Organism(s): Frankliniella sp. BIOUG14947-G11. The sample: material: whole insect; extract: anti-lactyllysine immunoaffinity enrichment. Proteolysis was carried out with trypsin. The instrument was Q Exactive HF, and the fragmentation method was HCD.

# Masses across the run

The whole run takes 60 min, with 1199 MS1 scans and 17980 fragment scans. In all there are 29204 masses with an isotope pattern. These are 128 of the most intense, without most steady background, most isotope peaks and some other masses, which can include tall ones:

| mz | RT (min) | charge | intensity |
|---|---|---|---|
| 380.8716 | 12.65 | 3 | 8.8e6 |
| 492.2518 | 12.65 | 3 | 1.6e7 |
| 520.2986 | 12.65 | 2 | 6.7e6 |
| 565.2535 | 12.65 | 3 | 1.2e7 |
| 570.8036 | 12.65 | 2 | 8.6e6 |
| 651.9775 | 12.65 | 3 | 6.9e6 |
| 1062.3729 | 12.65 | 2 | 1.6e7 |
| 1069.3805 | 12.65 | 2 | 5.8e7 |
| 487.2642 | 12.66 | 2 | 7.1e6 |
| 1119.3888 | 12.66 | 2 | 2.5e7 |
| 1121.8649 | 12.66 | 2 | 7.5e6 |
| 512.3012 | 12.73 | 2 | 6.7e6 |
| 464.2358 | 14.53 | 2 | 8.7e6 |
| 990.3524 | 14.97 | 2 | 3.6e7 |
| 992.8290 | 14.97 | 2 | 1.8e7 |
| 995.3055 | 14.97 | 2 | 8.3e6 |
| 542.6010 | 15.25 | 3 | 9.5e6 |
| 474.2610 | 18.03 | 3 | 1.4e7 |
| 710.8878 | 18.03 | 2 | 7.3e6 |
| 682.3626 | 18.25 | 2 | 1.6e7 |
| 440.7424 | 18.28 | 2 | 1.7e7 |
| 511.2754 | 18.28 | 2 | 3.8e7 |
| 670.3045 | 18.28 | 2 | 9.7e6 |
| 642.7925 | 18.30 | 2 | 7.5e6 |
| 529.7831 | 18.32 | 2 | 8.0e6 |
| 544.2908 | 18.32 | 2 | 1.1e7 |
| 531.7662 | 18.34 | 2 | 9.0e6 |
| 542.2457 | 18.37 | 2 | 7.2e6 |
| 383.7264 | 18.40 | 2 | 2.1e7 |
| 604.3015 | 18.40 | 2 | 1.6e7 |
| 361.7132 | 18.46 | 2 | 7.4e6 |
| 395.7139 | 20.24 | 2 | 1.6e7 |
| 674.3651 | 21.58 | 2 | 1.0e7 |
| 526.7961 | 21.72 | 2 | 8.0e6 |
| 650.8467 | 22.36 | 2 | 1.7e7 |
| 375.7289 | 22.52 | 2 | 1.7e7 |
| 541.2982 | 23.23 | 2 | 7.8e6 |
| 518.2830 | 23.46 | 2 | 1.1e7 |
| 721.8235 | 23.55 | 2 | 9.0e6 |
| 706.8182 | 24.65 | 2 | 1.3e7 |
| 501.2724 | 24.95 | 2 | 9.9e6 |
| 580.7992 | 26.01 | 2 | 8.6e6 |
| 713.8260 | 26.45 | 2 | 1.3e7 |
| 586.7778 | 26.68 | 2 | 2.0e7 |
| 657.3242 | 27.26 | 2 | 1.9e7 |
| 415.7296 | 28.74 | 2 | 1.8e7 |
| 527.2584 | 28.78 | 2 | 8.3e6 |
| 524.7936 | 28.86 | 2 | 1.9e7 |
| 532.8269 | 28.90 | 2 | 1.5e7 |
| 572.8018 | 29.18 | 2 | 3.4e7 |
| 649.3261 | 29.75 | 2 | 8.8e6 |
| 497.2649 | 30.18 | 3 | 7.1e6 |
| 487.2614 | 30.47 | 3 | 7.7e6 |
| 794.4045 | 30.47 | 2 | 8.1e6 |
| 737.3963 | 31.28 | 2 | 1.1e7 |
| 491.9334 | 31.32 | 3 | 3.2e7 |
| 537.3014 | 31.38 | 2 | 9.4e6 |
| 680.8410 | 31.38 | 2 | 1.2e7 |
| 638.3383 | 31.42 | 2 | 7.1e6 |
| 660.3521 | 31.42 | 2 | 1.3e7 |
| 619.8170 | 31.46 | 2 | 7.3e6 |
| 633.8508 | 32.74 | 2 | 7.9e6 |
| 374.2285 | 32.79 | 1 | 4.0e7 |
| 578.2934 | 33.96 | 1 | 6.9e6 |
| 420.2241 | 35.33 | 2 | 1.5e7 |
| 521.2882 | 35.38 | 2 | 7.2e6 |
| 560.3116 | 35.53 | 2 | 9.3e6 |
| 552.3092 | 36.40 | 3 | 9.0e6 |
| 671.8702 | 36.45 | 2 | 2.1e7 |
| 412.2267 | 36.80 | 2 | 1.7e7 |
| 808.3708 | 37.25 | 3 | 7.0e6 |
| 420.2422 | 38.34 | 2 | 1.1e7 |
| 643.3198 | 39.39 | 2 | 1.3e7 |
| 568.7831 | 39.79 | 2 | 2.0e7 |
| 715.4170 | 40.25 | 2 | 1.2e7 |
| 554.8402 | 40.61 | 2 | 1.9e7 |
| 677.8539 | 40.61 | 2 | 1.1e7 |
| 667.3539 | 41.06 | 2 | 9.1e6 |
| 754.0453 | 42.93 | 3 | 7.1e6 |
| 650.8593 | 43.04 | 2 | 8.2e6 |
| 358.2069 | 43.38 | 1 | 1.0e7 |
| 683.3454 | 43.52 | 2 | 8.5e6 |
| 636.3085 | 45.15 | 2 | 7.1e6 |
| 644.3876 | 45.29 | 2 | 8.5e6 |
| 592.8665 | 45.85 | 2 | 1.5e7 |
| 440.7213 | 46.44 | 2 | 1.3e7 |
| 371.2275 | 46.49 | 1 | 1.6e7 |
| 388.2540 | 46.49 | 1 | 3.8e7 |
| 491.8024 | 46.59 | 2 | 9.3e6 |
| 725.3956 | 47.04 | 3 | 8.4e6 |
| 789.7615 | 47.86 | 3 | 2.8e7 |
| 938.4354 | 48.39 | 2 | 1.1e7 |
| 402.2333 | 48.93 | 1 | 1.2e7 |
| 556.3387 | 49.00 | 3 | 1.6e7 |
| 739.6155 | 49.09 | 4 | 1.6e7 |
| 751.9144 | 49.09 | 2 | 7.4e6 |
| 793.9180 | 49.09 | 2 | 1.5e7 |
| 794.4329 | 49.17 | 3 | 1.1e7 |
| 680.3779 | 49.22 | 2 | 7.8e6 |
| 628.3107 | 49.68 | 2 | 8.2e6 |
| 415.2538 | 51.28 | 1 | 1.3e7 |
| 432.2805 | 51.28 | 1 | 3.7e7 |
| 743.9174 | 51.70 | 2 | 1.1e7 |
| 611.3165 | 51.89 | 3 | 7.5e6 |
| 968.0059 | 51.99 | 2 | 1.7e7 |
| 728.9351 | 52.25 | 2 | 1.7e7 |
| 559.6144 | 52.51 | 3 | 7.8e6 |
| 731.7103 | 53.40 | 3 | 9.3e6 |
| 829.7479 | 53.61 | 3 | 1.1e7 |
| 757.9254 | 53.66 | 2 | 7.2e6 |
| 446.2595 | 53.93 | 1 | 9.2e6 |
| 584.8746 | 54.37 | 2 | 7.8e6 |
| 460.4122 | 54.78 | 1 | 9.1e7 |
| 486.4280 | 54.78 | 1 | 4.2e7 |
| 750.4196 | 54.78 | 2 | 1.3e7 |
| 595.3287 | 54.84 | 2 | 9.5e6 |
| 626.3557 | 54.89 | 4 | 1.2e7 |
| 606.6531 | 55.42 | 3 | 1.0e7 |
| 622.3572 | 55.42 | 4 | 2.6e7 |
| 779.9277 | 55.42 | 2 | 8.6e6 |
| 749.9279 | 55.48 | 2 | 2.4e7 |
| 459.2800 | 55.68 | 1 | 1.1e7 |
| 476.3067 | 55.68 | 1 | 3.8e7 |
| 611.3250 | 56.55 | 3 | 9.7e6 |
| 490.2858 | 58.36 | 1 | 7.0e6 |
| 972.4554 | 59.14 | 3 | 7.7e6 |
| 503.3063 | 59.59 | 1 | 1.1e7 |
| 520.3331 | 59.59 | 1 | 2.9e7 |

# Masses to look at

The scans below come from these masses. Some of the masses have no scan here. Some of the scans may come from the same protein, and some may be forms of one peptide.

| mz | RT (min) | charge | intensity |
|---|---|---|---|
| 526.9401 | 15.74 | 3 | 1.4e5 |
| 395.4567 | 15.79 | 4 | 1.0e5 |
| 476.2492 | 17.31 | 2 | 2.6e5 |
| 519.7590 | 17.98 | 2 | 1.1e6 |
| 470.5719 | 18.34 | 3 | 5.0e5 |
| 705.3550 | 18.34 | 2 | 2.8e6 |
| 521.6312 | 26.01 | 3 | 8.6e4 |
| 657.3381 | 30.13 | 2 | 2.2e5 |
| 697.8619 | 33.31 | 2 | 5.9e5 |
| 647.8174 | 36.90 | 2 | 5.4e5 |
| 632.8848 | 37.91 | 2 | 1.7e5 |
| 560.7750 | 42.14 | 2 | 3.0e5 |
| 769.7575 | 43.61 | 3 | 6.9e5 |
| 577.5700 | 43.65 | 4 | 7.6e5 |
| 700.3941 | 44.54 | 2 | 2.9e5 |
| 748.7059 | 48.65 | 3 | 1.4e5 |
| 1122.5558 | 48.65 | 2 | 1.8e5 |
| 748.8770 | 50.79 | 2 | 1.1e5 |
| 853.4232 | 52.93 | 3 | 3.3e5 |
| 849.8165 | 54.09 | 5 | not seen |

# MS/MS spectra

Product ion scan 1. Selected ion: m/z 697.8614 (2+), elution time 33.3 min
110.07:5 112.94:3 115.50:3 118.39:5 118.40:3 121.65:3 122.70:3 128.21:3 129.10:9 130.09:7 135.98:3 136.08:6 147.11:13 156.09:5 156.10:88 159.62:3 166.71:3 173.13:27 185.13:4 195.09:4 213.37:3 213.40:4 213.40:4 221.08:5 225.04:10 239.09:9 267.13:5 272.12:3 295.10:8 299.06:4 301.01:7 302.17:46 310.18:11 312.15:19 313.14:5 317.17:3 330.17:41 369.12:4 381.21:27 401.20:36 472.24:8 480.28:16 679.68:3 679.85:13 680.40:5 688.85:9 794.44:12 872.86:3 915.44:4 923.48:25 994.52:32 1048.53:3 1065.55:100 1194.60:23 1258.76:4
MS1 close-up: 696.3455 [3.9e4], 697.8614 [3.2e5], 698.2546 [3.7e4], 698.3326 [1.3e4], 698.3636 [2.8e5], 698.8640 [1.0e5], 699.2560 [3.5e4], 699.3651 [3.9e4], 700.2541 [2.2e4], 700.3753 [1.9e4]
Annotation: y10 = 1065.55 | a2 = 302.17 | b2 = 330.17 | b3 = 401.20 | y9 = 994.52 | y3 = 381.21 | a1 = 173.13 | y8 = 923.48 | y11 = 1194.60 | b2-H2O = 312.15 | y4 = 480.28 | y1 = 147.11 | y7 = 794.44 | y2 = 310.18 | precursor-H2O++ = 688.85 | y1-H2O = 129.10 | b4 = 472.24 | y1-NH3 = 130.09 | imm Y = 136.08 | y6 = 680.40 | b2-NH3 = 313.14 | b8 = 915.44 | y10-NH3 = 1048.53 | internal EAA = 272.12
Best candidate: K[Lactyl]EAAENSLVAYK (90%)
Source protein: 14-3-3 protein epsilon (LOC113210698, A0A6J1SUP0, Frankliniella occidentalis)

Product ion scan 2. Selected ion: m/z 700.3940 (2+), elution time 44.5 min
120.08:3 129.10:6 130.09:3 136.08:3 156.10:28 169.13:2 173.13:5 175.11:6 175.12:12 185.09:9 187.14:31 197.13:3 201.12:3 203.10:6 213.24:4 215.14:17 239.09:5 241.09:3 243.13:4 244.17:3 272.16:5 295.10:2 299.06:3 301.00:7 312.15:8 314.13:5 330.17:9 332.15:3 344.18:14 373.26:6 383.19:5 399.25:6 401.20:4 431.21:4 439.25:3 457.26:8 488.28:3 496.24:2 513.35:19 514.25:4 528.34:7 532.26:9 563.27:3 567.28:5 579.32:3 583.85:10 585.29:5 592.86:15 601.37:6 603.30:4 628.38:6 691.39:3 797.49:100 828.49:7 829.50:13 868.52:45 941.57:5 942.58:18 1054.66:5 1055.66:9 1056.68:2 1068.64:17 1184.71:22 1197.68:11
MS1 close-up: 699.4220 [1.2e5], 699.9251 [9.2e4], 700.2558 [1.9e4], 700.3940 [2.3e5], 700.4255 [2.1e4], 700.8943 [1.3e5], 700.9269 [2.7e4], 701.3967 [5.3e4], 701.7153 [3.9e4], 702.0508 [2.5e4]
Annotation: y7 = 797.49 | y8 = 868.52 | y9 = 1068.64 | y1 = 175.12 | y10 = 1197.68 | b2-H2O = 185.09 | internal EK[Lactyl] = 330.17 | b4 = 532.26 | internal EK[Lactyl]-H2O = 312.15 | y3 = 373.26 | b2 = 203.10 | y7++ = 399.25 | a2 = 175.11 | y5 = 601.37 | b5-H2O = 585.29 | internal K[Lactyl]A = 272.16 | b3-H2O = 314.13 | internal EK[Lactyl]A-H2O = 383.19 | internal EK[Lactyl]A = 401.20 | internal TEK[Lactyl] = 431.21 | b4-H2O = 514.25 | b5 = 603.30 | internal PV = 197.13 | internal K[Lactyl]A-CO = 244.17 | y4 = 488.28 | b3 = 332.15 | precursor-H2O++ = 691.39 | internal PV-CO = 169.13
Best candidate: TTEK[Lactyl]APVIDVVR (90%)
Source protein: Large ribosomal subunit protein uL15 (LOC113203542, A0A6J1RYQ3, Frankliniella occidentalis)

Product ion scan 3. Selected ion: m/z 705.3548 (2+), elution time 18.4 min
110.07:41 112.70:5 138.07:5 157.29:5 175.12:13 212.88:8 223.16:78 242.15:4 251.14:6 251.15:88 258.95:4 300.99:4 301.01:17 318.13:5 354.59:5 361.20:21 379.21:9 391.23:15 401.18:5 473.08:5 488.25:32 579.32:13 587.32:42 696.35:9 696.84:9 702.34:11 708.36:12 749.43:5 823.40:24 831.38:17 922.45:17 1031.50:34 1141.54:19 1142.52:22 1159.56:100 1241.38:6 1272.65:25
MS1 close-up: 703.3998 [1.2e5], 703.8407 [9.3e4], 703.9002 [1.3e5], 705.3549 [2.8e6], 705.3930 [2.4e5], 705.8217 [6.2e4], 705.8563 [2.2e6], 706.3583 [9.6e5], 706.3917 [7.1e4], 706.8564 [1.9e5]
Annotation: y9 = 1159.56 | b2 = 251.15 | a2 = 223.16 | y5 = 587.32 | imm H = 110.07 | y8 = 1031.50 | y4 = 488.25 | y10 = 1272.65 | b6 = 823.40 | y9-NH3 = 1142.52 | b3-H2O = 361.20 | y9-H2O = 1141.54 | y7 = 831.38 | b7 = 922.45 | y1 = 175.12 | b4 = 579.32 | b5 = 708.36 | y6 = 702.34 | precursor-H2O++ = 696.35 | precursor-NH3++ = 696.84 | b3 = 379.21 | internal IQ = 242.15
Best candidate: HIQK[Lactyl]EDVPSER (90%)
Source protein: Alpha-S1-casein (CSN1S1, P02662, Bos taurus), a common contaminant

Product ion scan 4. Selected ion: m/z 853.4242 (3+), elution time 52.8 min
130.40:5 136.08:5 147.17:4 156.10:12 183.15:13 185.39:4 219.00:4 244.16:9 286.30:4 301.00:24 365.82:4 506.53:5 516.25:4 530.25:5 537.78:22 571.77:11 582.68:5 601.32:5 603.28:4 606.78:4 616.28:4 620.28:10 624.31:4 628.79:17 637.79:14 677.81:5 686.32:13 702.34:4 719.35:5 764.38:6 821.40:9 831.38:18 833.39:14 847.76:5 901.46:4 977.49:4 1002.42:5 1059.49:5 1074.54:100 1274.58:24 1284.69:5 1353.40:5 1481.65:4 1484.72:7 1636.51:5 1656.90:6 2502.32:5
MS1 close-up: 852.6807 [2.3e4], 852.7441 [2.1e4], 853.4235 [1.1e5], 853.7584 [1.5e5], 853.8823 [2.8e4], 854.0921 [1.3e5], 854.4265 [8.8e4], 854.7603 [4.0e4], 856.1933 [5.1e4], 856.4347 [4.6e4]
Annotation: y10 = 1074.54 | b10 = 1274.58 | y10++ = 537.78 | b10-H2O++ = 628.79 | b6 = 833.39 | b10++ = 637.79 | b11++ = 686.32 | b9-H2O++ = 571.77 | y7 = 821.40 | y2 = 244.16 | b12 = 1484.72 | y6 = 764.38 | y12 = 1284.69 | b11-NH3++ = 677.81 | imm Y = 136.08 | b8++ = 530.25 | precursor-NH3+++ = 847.76 | b8 = 1059.49 | y5 = 601.32 | b5 = 719.35 | y9 = 977.49 | internal PGVGYE = 603.28
Best candidate: K[Lactyl]SFFHNPETNPLPGVGYEVEPK (85%)
Source protein: Cytochrome c oxidase subunit (LOC113202241, A0A6J1RUY0, Frankliniella occidentalis)

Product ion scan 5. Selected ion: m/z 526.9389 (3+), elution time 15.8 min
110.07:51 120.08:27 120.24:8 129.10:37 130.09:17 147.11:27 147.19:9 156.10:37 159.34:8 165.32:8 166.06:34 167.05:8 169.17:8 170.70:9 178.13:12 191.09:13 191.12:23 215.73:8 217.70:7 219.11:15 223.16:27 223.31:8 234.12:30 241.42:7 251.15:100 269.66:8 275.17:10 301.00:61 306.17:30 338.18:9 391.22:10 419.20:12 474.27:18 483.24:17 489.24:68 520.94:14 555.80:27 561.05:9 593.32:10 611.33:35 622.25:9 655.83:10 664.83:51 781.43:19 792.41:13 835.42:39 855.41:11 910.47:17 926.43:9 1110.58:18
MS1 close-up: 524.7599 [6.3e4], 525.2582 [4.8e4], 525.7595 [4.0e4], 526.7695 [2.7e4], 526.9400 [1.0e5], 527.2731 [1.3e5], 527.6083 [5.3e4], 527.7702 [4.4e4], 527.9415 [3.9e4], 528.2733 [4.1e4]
Annotation: b2 = 251.15 | y12+++ = 489.24 | y11++ = 664.83 | imm H = 110.07 | y1-H2O = 129.10 | y5 = 611.33 | y5++ = 306.17 | y9++ = 555.80 | a2 = 223.16 | y1 = 147.11 | y7 = 781.43 | y4 = 474.27 | y1-NH3 = 130.09 | y8 = 910.47 | precursor-H2O+++ = 520.94 | b7-H2O++ = 419.20 | b7 = 855.41 | y11-H2O++ = 655.83 | y2 = 275.17 | y7++ = 391.22 | b3 = 338.18
Best candidate: LHSMK[Lactyl]EGIHAQQK (90%)
Source protein: Alpha-S1-casein (CSN1S1, P02662, Bos taurus), a common contaminant

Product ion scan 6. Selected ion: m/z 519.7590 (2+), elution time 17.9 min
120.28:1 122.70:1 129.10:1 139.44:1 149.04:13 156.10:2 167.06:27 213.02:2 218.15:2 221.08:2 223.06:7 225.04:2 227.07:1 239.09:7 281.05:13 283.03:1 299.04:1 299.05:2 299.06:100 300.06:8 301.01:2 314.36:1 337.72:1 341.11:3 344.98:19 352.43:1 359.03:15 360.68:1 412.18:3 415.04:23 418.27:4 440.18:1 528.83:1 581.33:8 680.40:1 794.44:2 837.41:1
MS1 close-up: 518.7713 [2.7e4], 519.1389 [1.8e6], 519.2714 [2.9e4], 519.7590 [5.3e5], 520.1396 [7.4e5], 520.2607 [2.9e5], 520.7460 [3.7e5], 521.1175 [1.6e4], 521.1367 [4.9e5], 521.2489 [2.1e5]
Annotation: y4 = 581.33 | y3 = 418.27 | b3-H2O = 341.11 | y2 = 218.15 | y6 = 794.44 | b4-H2O = 440.18 | b2-H2O = 227.07 | y1-H2O = 129.10 | y5 = 680.40
Best candidate: EDNVYK[Lactyl]AK (40%)
Source protein: 14-3-3 protein epsilon (LOC113210698, A0A6J1SUP0, Frankliniella occidentalis), if the peptide is right

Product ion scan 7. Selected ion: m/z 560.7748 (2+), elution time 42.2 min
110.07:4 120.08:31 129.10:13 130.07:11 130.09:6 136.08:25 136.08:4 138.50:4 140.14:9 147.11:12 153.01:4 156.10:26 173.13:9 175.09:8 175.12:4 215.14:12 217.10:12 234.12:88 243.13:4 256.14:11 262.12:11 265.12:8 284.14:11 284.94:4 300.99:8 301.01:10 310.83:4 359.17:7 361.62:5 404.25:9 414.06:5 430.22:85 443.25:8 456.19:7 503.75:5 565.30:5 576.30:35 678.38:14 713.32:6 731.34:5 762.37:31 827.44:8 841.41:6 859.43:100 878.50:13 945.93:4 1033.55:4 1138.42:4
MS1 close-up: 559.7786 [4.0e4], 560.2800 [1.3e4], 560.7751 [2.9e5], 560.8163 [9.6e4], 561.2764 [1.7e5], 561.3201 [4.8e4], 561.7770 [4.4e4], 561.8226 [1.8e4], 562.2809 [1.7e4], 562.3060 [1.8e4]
Annotation: y7 = 859.43 | a2 = 234.12 | y7++ = 430.22 | y5 = 576.30 | imm F = 120.08 | y6 = 762.37 | y1-H2O = 129.10 | y1 = 147.11 | b2 = 262.12 | internal PW-CO = 256.14 | internal PW = 284.14 | y3 = 404.25 | b3 = 359.17 | internal PWGD = 456.19 | y1-NH3 = 130.09 | y7-H2O = 841.41 | internal PWGDGK[Lactyl] = 713.32 | y8++ = 503.75
Best candidate: NFPWGDGK[Lactyl]K (90%)
Source protein: Cytochrome c oxidase subunit (LOC113202241, A0A6J1RUY0, Frankliniella occidentalis)

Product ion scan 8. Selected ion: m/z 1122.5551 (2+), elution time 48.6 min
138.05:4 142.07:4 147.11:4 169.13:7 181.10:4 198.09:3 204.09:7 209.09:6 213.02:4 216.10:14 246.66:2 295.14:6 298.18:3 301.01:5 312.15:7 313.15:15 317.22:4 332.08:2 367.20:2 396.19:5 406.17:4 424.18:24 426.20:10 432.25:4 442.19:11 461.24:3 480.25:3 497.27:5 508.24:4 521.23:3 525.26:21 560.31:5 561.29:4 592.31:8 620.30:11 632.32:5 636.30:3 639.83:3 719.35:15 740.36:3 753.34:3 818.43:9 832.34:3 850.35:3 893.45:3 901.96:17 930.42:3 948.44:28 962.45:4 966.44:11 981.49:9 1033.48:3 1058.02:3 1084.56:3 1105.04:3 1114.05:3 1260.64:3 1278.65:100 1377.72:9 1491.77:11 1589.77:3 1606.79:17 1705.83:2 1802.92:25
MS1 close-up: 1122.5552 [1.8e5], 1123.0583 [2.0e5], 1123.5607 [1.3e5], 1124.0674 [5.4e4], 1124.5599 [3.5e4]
Annotation: y11 = 1278.65 | b9-H2O = 948.44 | y16 = 1802.92 | b4-H2O = 424.18 | internal PVDNV = 525.26 | y14 = 1606.79 | y16++ = 901.96 | internal PSQ = 313.15 | y7 = 719.35 | internal SQ = 216.10 | b6-H2O = 620.30 | b9 = 966.44 | y13 = 1491.77 | b4 = 442.19 | internal PVDN = 426.20 | y12 = 1377.72 | y9 = 981.49 | y8 = 818.43 | internal PVD = 312.15 | b2-H2O = 209.09 | internal PSQ-H2O = 295.14 | y6 = 632.32 | internal VPK[Lactyl]Y = 560.31 | y1 = 147.11 | y4 = 432.25 | y3 = 317.22 | y5 = 561.29 | internal SQ-H2O = 198.09 | internal PK[Lactyl]Y = 461.24 | b5-H2O = 521.23 | precursor-NH3++ = 1114.05 | b7 = 753.34 | y11++ = 639.83 | internal PK[Lactyl] = 298.18 | b8-NH3 = 850.35 | y11-H2O = 1260.64 | y16-NH3++ = 893.45 | y14-NH3 = 1589.77
Best candidate: EPSQPVDNVPK[Lactyl]YVSAEDAVK (90%)
Source protein: 4-hydroxybutyrate coenzyme A transferase (LOC113202499, A0A6J1S001, Frankliniella occidentalis)

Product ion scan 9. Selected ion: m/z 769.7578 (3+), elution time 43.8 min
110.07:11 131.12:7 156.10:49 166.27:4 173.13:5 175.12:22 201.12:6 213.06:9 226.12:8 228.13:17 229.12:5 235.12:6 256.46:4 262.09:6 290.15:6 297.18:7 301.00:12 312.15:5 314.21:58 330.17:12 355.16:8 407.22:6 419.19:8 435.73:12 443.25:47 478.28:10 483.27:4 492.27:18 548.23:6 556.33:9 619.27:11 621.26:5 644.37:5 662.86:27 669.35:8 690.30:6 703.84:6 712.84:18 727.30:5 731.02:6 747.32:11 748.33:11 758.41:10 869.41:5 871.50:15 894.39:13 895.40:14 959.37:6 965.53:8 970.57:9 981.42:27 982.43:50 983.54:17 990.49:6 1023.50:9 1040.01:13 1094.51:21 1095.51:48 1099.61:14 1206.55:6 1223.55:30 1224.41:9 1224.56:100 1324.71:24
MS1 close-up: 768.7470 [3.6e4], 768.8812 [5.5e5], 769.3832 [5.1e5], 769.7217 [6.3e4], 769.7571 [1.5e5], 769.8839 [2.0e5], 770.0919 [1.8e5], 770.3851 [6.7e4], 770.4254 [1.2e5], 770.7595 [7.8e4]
Annotation: y11++ = 662.86 | y11 = 1324.71 | y1 = 175.12 | b8++ = 492.27 | b8 = 983.54 | y7 = 871.50 | y9 = 1099.61 | b7++ = 435.73 | imm H = 110.07 | y6 = 758.41 | y8 = 970.57 | b8-H2O = 965.53 | internal PQE = 355.16 | b11++ = 669.35 | b2 = 235.12 | b6++ = 407.22 | y5 = 644.37 | b8-H2O++ = 483.27
Best candidate: HPIK[Lactyl]HQGLPQEVLNENLLR (85%)
Source protein: Alpha-S1-casein (CSN1S1, P02662, Bos taurus), a common contaminant

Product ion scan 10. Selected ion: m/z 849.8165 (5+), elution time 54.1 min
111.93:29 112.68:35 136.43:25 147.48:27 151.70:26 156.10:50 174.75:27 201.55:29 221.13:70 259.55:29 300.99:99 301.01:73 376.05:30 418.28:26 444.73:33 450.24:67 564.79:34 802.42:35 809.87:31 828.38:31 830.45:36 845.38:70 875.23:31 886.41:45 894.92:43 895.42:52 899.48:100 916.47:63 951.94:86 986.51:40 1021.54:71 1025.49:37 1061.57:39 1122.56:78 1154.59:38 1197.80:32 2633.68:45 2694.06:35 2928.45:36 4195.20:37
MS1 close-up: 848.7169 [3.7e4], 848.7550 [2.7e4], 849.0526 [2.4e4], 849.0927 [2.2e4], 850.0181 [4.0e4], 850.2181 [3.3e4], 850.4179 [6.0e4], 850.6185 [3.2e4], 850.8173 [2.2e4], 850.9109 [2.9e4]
Annotation: y8 = 899.48 | b17++ = 951.94 | y21++ = 1122.56 | y19++ = 1021.54 | b15++ = 845.38 | a2 = 221.13 | y8++ = 450.24 | y17++ = 916.47 | b16++ 13C = 895.42 | b16-NH3++ = 886.41 | b16++ = 894.92 | y9 = 986.51 | y11 = 1154.59 | y7 = 802.42 | b14++ = 809.87
Best candidate: TFGDAQVHISHFDYAVNVDSPLPEHGGK[Lactyl]PASPEEVQIGK (35%)
Source protein: 4-hydroxybutyrate coenzyme A transferase (LOC113202499, A0A6J1S001, Frankliniella occidentalis), if the peptide is right

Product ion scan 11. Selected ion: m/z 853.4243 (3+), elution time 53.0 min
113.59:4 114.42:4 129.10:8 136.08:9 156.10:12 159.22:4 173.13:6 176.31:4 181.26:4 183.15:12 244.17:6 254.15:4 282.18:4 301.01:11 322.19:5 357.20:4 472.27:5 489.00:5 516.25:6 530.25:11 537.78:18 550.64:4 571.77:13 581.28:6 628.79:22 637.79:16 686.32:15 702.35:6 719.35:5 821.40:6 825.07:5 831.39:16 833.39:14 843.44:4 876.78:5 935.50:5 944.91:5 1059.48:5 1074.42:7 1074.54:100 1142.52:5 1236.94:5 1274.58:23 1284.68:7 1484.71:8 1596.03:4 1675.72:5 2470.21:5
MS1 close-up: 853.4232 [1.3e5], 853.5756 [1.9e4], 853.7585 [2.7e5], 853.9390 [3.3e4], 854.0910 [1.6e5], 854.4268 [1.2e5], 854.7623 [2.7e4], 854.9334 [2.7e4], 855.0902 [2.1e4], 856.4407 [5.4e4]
Annotation: y10 = 1074.54 | b10 = 1274.58 | b10-H2O++ = 628.79 | y10++ = 537.78 | b10++ = 637.79 | b11++ = 686.32 | b6 = 833.39 | b9-H2O++ = 571.77 | b8++ = 530.25 | imm Y = 136.08 | y1-H2O = 129.10 | b12 = 1484.71 | y12 = 1284.68 | y7 = 821.40 | y2 = 244.17 | a1 = 173.13 | b9-H2O = 1142.52 | b8 = 1059.48 | y4 = 472.27 | b5 = 719.35 | internal PGV = 254.15
Best candidate: K[Lactyl]SFFHNPETNPLPGVGYEVEPK (35%)
Source protein: Cytochrome c oxidase subunit (LOC113202241, A0A6J1RUY0, Frankliniella occidentalis), if the peptide is right

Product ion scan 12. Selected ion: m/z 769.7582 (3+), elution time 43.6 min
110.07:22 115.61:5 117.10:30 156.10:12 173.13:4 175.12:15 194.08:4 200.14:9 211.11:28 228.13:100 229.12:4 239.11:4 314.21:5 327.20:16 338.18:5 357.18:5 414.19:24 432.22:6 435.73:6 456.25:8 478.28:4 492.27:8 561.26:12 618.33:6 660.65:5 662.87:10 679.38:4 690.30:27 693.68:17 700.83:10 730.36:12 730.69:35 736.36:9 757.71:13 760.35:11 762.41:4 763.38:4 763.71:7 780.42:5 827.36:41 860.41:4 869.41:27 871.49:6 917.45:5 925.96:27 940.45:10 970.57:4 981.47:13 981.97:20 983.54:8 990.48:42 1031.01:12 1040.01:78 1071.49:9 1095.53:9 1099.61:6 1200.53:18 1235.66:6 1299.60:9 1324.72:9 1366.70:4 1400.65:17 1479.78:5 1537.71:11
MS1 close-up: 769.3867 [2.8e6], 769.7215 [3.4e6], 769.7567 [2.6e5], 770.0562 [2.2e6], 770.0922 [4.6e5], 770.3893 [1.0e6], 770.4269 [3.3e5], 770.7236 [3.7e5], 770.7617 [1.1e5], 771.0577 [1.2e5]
Annotation: imm H = 110.07 | y1 = 175.12 | y11++ = 662.87 | y11 = 1324.72 | b8++ = 492.27 | b8 = 983.54 | b7++ = 435.73 | y7 = 871.49 | y9 = 1099.61 | y8 = 970.57
Best candidate: HPIK[Lactyl]HQGLPQEVLNENLLR (35%)
Source protein: Alpha-S1-casein (CSN1S1, P02662, Bos taurus), a common contaminant, if the peptide is right

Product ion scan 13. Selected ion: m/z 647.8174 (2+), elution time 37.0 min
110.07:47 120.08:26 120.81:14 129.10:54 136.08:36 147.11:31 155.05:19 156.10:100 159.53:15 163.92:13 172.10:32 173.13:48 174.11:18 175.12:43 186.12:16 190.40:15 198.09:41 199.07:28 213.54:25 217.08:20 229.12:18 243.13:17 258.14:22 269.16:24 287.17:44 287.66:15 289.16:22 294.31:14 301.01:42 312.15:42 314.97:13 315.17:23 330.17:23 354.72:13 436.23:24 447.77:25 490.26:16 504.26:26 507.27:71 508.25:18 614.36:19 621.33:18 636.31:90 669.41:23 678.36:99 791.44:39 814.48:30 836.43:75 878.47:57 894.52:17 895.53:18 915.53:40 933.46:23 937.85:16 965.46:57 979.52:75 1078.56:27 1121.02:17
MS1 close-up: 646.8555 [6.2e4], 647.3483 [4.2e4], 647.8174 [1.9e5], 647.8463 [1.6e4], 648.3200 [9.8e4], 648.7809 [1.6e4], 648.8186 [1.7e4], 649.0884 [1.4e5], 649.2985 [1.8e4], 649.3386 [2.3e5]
Annotation: y5 = 636.31 | y6 = 836.43 | y4 = 507.27 | y7 = 965.46 | y1 = 175.12 | b3-H2O = 312.15 | b2-H2O = 199.07 | y8 = 1078.56 | imm F = 120.08 | y3 = 436.23 | b3 = 330.17 | y2 = 289.16 | b2 = 217.08
Best candidate: ESLEK[Lactyl]EAFNR (90%)
Source protein: 4-hydroxybutyrate coenzyme A transferase (LOC113202499, A0A6J1S001, Frankliniella occidentalis)

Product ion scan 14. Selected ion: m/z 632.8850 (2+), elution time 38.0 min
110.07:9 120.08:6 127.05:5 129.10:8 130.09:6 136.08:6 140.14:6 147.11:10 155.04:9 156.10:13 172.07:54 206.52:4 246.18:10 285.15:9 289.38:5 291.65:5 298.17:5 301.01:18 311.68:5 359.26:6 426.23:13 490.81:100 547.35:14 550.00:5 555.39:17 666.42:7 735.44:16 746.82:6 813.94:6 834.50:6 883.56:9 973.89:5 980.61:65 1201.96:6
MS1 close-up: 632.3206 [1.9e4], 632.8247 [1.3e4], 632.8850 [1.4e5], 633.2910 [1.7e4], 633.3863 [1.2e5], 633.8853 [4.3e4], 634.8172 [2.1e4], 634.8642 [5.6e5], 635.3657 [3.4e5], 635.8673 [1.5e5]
Annotation: y8++ = 490.81 | y8 = 980.61 | b2 = 172.07 | y5 = 555.39 | internal PK[Lactyl]QPVI = 735.44 | y9++ = 547.35 | internal PK[Lactyl]Q = 426.23 | y2 = 246.18 | y1 = 147.11 | y7 = 883.56 | b3 = 285.15 | b2-NH3 = 155.04 | y1-H2O = 129.10 | y6-NH3 = 666.42 | y1-NH3 = 130.09 | y3 = 359.26 | internal PK[Lactyl] = 298.17
Best candidate: GNLPK[Lactyl]QPVIVK (90%)
Source protein: Large ribosomal subunit protein uL15 (LOC113203542, A0A6J1RYQ3, Frankliniella occidentalis)

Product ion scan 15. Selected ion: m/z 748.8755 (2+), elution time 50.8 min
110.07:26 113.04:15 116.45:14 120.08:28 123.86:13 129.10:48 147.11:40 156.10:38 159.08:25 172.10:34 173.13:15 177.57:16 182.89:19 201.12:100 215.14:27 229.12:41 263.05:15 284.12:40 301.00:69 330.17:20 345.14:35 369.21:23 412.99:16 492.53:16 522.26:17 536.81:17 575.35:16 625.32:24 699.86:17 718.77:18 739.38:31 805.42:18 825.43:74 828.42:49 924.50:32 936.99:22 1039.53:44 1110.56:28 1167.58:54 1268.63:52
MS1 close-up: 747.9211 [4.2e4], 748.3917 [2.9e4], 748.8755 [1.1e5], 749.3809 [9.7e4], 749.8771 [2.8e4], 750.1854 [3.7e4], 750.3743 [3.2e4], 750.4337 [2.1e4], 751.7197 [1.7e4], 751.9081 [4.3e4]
Annotation: a2 = 201.12 | y6 = 825.43 | y10 = 1167.58 | y11 = 1268.63 | y1-H2O = 129.10 | y8 = 1039.53 | b2 = 229.12 | y1 = 147.11 | internal TGAD = 345.14 | y7 = 924.50 | y9 = 1110.56 | internal IT = 215.14 | internal TG = 159.08 | y4 = 625.32 | b3 = 330.17
Best candidate: DITGADVSLDK[Lactyl]YK (90%)
Source protein: Glutathione peroxidase (LOC113213090, A0A6J1T4F1, Frankliniella occidentalis)

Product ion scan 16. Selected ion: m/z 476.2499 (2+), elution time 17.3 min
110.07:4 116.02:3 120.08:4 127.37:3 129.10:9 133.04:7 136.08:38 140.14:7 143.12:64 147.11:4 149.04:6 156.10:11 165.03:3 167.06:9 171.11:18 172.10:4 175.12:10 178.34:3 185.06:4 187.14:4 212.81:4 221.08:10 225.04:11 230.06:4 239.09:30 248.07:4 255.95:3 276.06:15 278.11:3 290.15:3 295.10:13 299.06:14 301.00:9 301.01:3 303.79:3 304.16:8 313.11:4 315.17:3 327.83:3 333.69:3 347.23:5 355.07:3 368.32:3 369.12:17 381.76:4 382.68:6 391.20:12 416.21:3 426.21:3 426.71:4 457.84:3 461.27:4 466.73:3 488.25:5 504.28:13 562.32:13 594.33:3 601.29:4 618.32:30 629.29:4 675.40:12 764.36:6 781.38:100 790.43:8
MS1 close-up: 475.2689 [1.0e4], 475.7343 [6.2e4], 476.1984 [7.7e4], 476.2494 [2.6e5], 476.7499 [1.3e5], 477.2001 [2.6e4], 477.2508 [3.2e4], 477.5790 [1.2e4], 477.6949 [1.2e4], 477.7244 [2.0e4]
Annotation: y5 = 781.38 | a2 = 143.12 | imm Y = 136.08 | y4 = 618.32 | b2 = 171.11 | y3 = 504.28 | y5++ = 391.20 | y1 = 175.12 | y2 = 304.16 | y5-NH3++ = 382.68 | y5-NH3 = 764.36 | y4-NH3 = 601.29 | internal NK[Lactyl] = 315.17 | internal YN = 278.11
Best candidate: AVYNK[Lactyl]ER (90%)
Source protein: glutaryl-CoA dehydrogenase (ETF) (LOC113213657, A0A6J1T5H8, Frankliniella occidentalis)

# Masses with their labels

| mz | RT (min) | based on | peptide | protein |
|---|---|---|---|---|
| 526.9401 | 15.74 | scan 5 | LHSMK[Lactyl]EGIHAQQK | CSN1S1 of Bos taurus, a contaminant |
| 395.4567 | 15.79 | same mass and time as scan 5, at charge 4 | LHSMK[Lactyl]EGIHAQQK | CSN1S1 of Bos taurus, a contaminant |
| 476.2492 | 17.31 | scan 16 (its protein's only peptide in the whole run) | AVYNK[Lactyl]ER | glutaryl-CoA dehydrogenase (ETF) (A0A6J1T5H8) (rests on one peptide) |
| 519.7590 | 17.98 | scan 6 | EDNVYK[Lactyl]AK (only a guess) | 14-3-3 protein epsilon (A0A6J1SUP0), if the peptide is right |
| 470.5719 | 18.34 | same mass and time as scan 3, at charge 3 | HIQK[Lactyl]EDVPSER | CSN1S1 of Bos taurus, a contaminant |
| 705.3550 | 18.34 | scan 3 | HIQK[Lactyl]EDVPSER | CSN1S1 of Bos taurus, a contaminant |
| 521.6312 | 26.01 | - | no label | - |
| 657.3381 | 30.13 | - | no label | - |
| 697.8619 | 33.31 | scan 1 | K[Lactyl]EAAENSLVAYK | 14-3-3 protein epsilon (A0A6J1SUP0) |
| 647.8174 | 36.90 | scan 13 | ESLEK[Lactyl]EAFNR | 4-hydroxybutyrate coenzyme A transferase (A0A6J1S001) |
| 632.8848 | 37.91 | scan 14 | GNLPK[Lactyl]QPVIVK | Large ribosomal subunit protein uL15 (A0A6J1RYQ3) |
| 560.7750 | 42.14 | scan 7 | NFPWGDGK[Lactyl]K | Cytochrome c oxidase subunit (A0A6J1RUY0) |
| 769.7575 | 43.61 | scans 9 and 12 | HPIK[Lactyl]HQGLPQEVLNENLLR | CSN1S1 of Bos taurus, a contaminant |
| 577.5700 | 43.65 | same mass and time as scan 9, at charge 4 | HPIK[Lactyl]HQGLPQEVLNENLLR | CSN1S1 of Bos taurus, a contaminant |
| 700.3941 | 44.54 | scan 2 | TTEK[Lactyl]APVIDVVR | Large ribosomal subunit protein uL15 (A0A6J1RYQ3) |
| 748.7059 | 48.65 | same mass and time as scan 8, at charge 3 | EPSQPVDNVPK[Lactyl]YVSAEDAVK | 4-hydroxybutyrate coenzyme A transferase (A0A6J1S001) |
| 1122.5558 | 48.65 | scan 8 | EPSQPVDNVPK[Lactyl]YVSAEDAVK | 4-hydroxybutyrate coenzyme A transferase (A0A6J1S001) |
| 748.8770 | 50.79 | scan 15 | DITGADVSLDK[Lactyl]YK | Glutathione peroxidase (A0A6J1T4F1) |
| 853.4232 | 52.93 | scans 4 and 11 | K[Lactyl]SFFHNPETNPLPGVGYEVEPK | Cytochrome c oxidase subunit (A0A6J1RUY0) |
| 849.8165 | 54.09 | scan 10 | TFGDAQVHISHFDYAVNVDSPLPEHGGK[Lactyl]PASPEEVQIGK (only a guess) | 4-hydroxybutyrate coenzyme A transferase (A0A6J1S001), if the peptide is right |

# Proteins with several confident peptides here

- Scans 2 and 14: 2 peptides of Large ribosomal subunit protein uL15 (LOC113203542, A0A6J1RYQ3, Frankliniella occidentalis). These scans cover residues 93-104 and 114-124 of its 147 residues.
- Scans 3, 5 and 9: 3 peptides of Alpha-S1-casein (CSN1S1, P02662, Bos taurus), a common contaminant. These scans cover residues 19-37, 95-105 and 135-147 of its 214 residues. Scan 12 may belong here too.
- Scans 4 and 7: 2 peptides of Cytochrome c oxidase subunit (LOC113202241, A0A6J1RUY0, Frankliniella occidentalis). These scans cover residues 83-112 of its 113 residues. Scan 11 may belong here too.
- Scans 8 and 13: 2 peptides of 4-hydroxybutyrate coenzyme A transferase (LOC113202499, A0A6J1S001, Frankliniella occidentalis). These scans cover residues 45-64 and 468-477 of its 484 residues. Scan 10 may belong here too.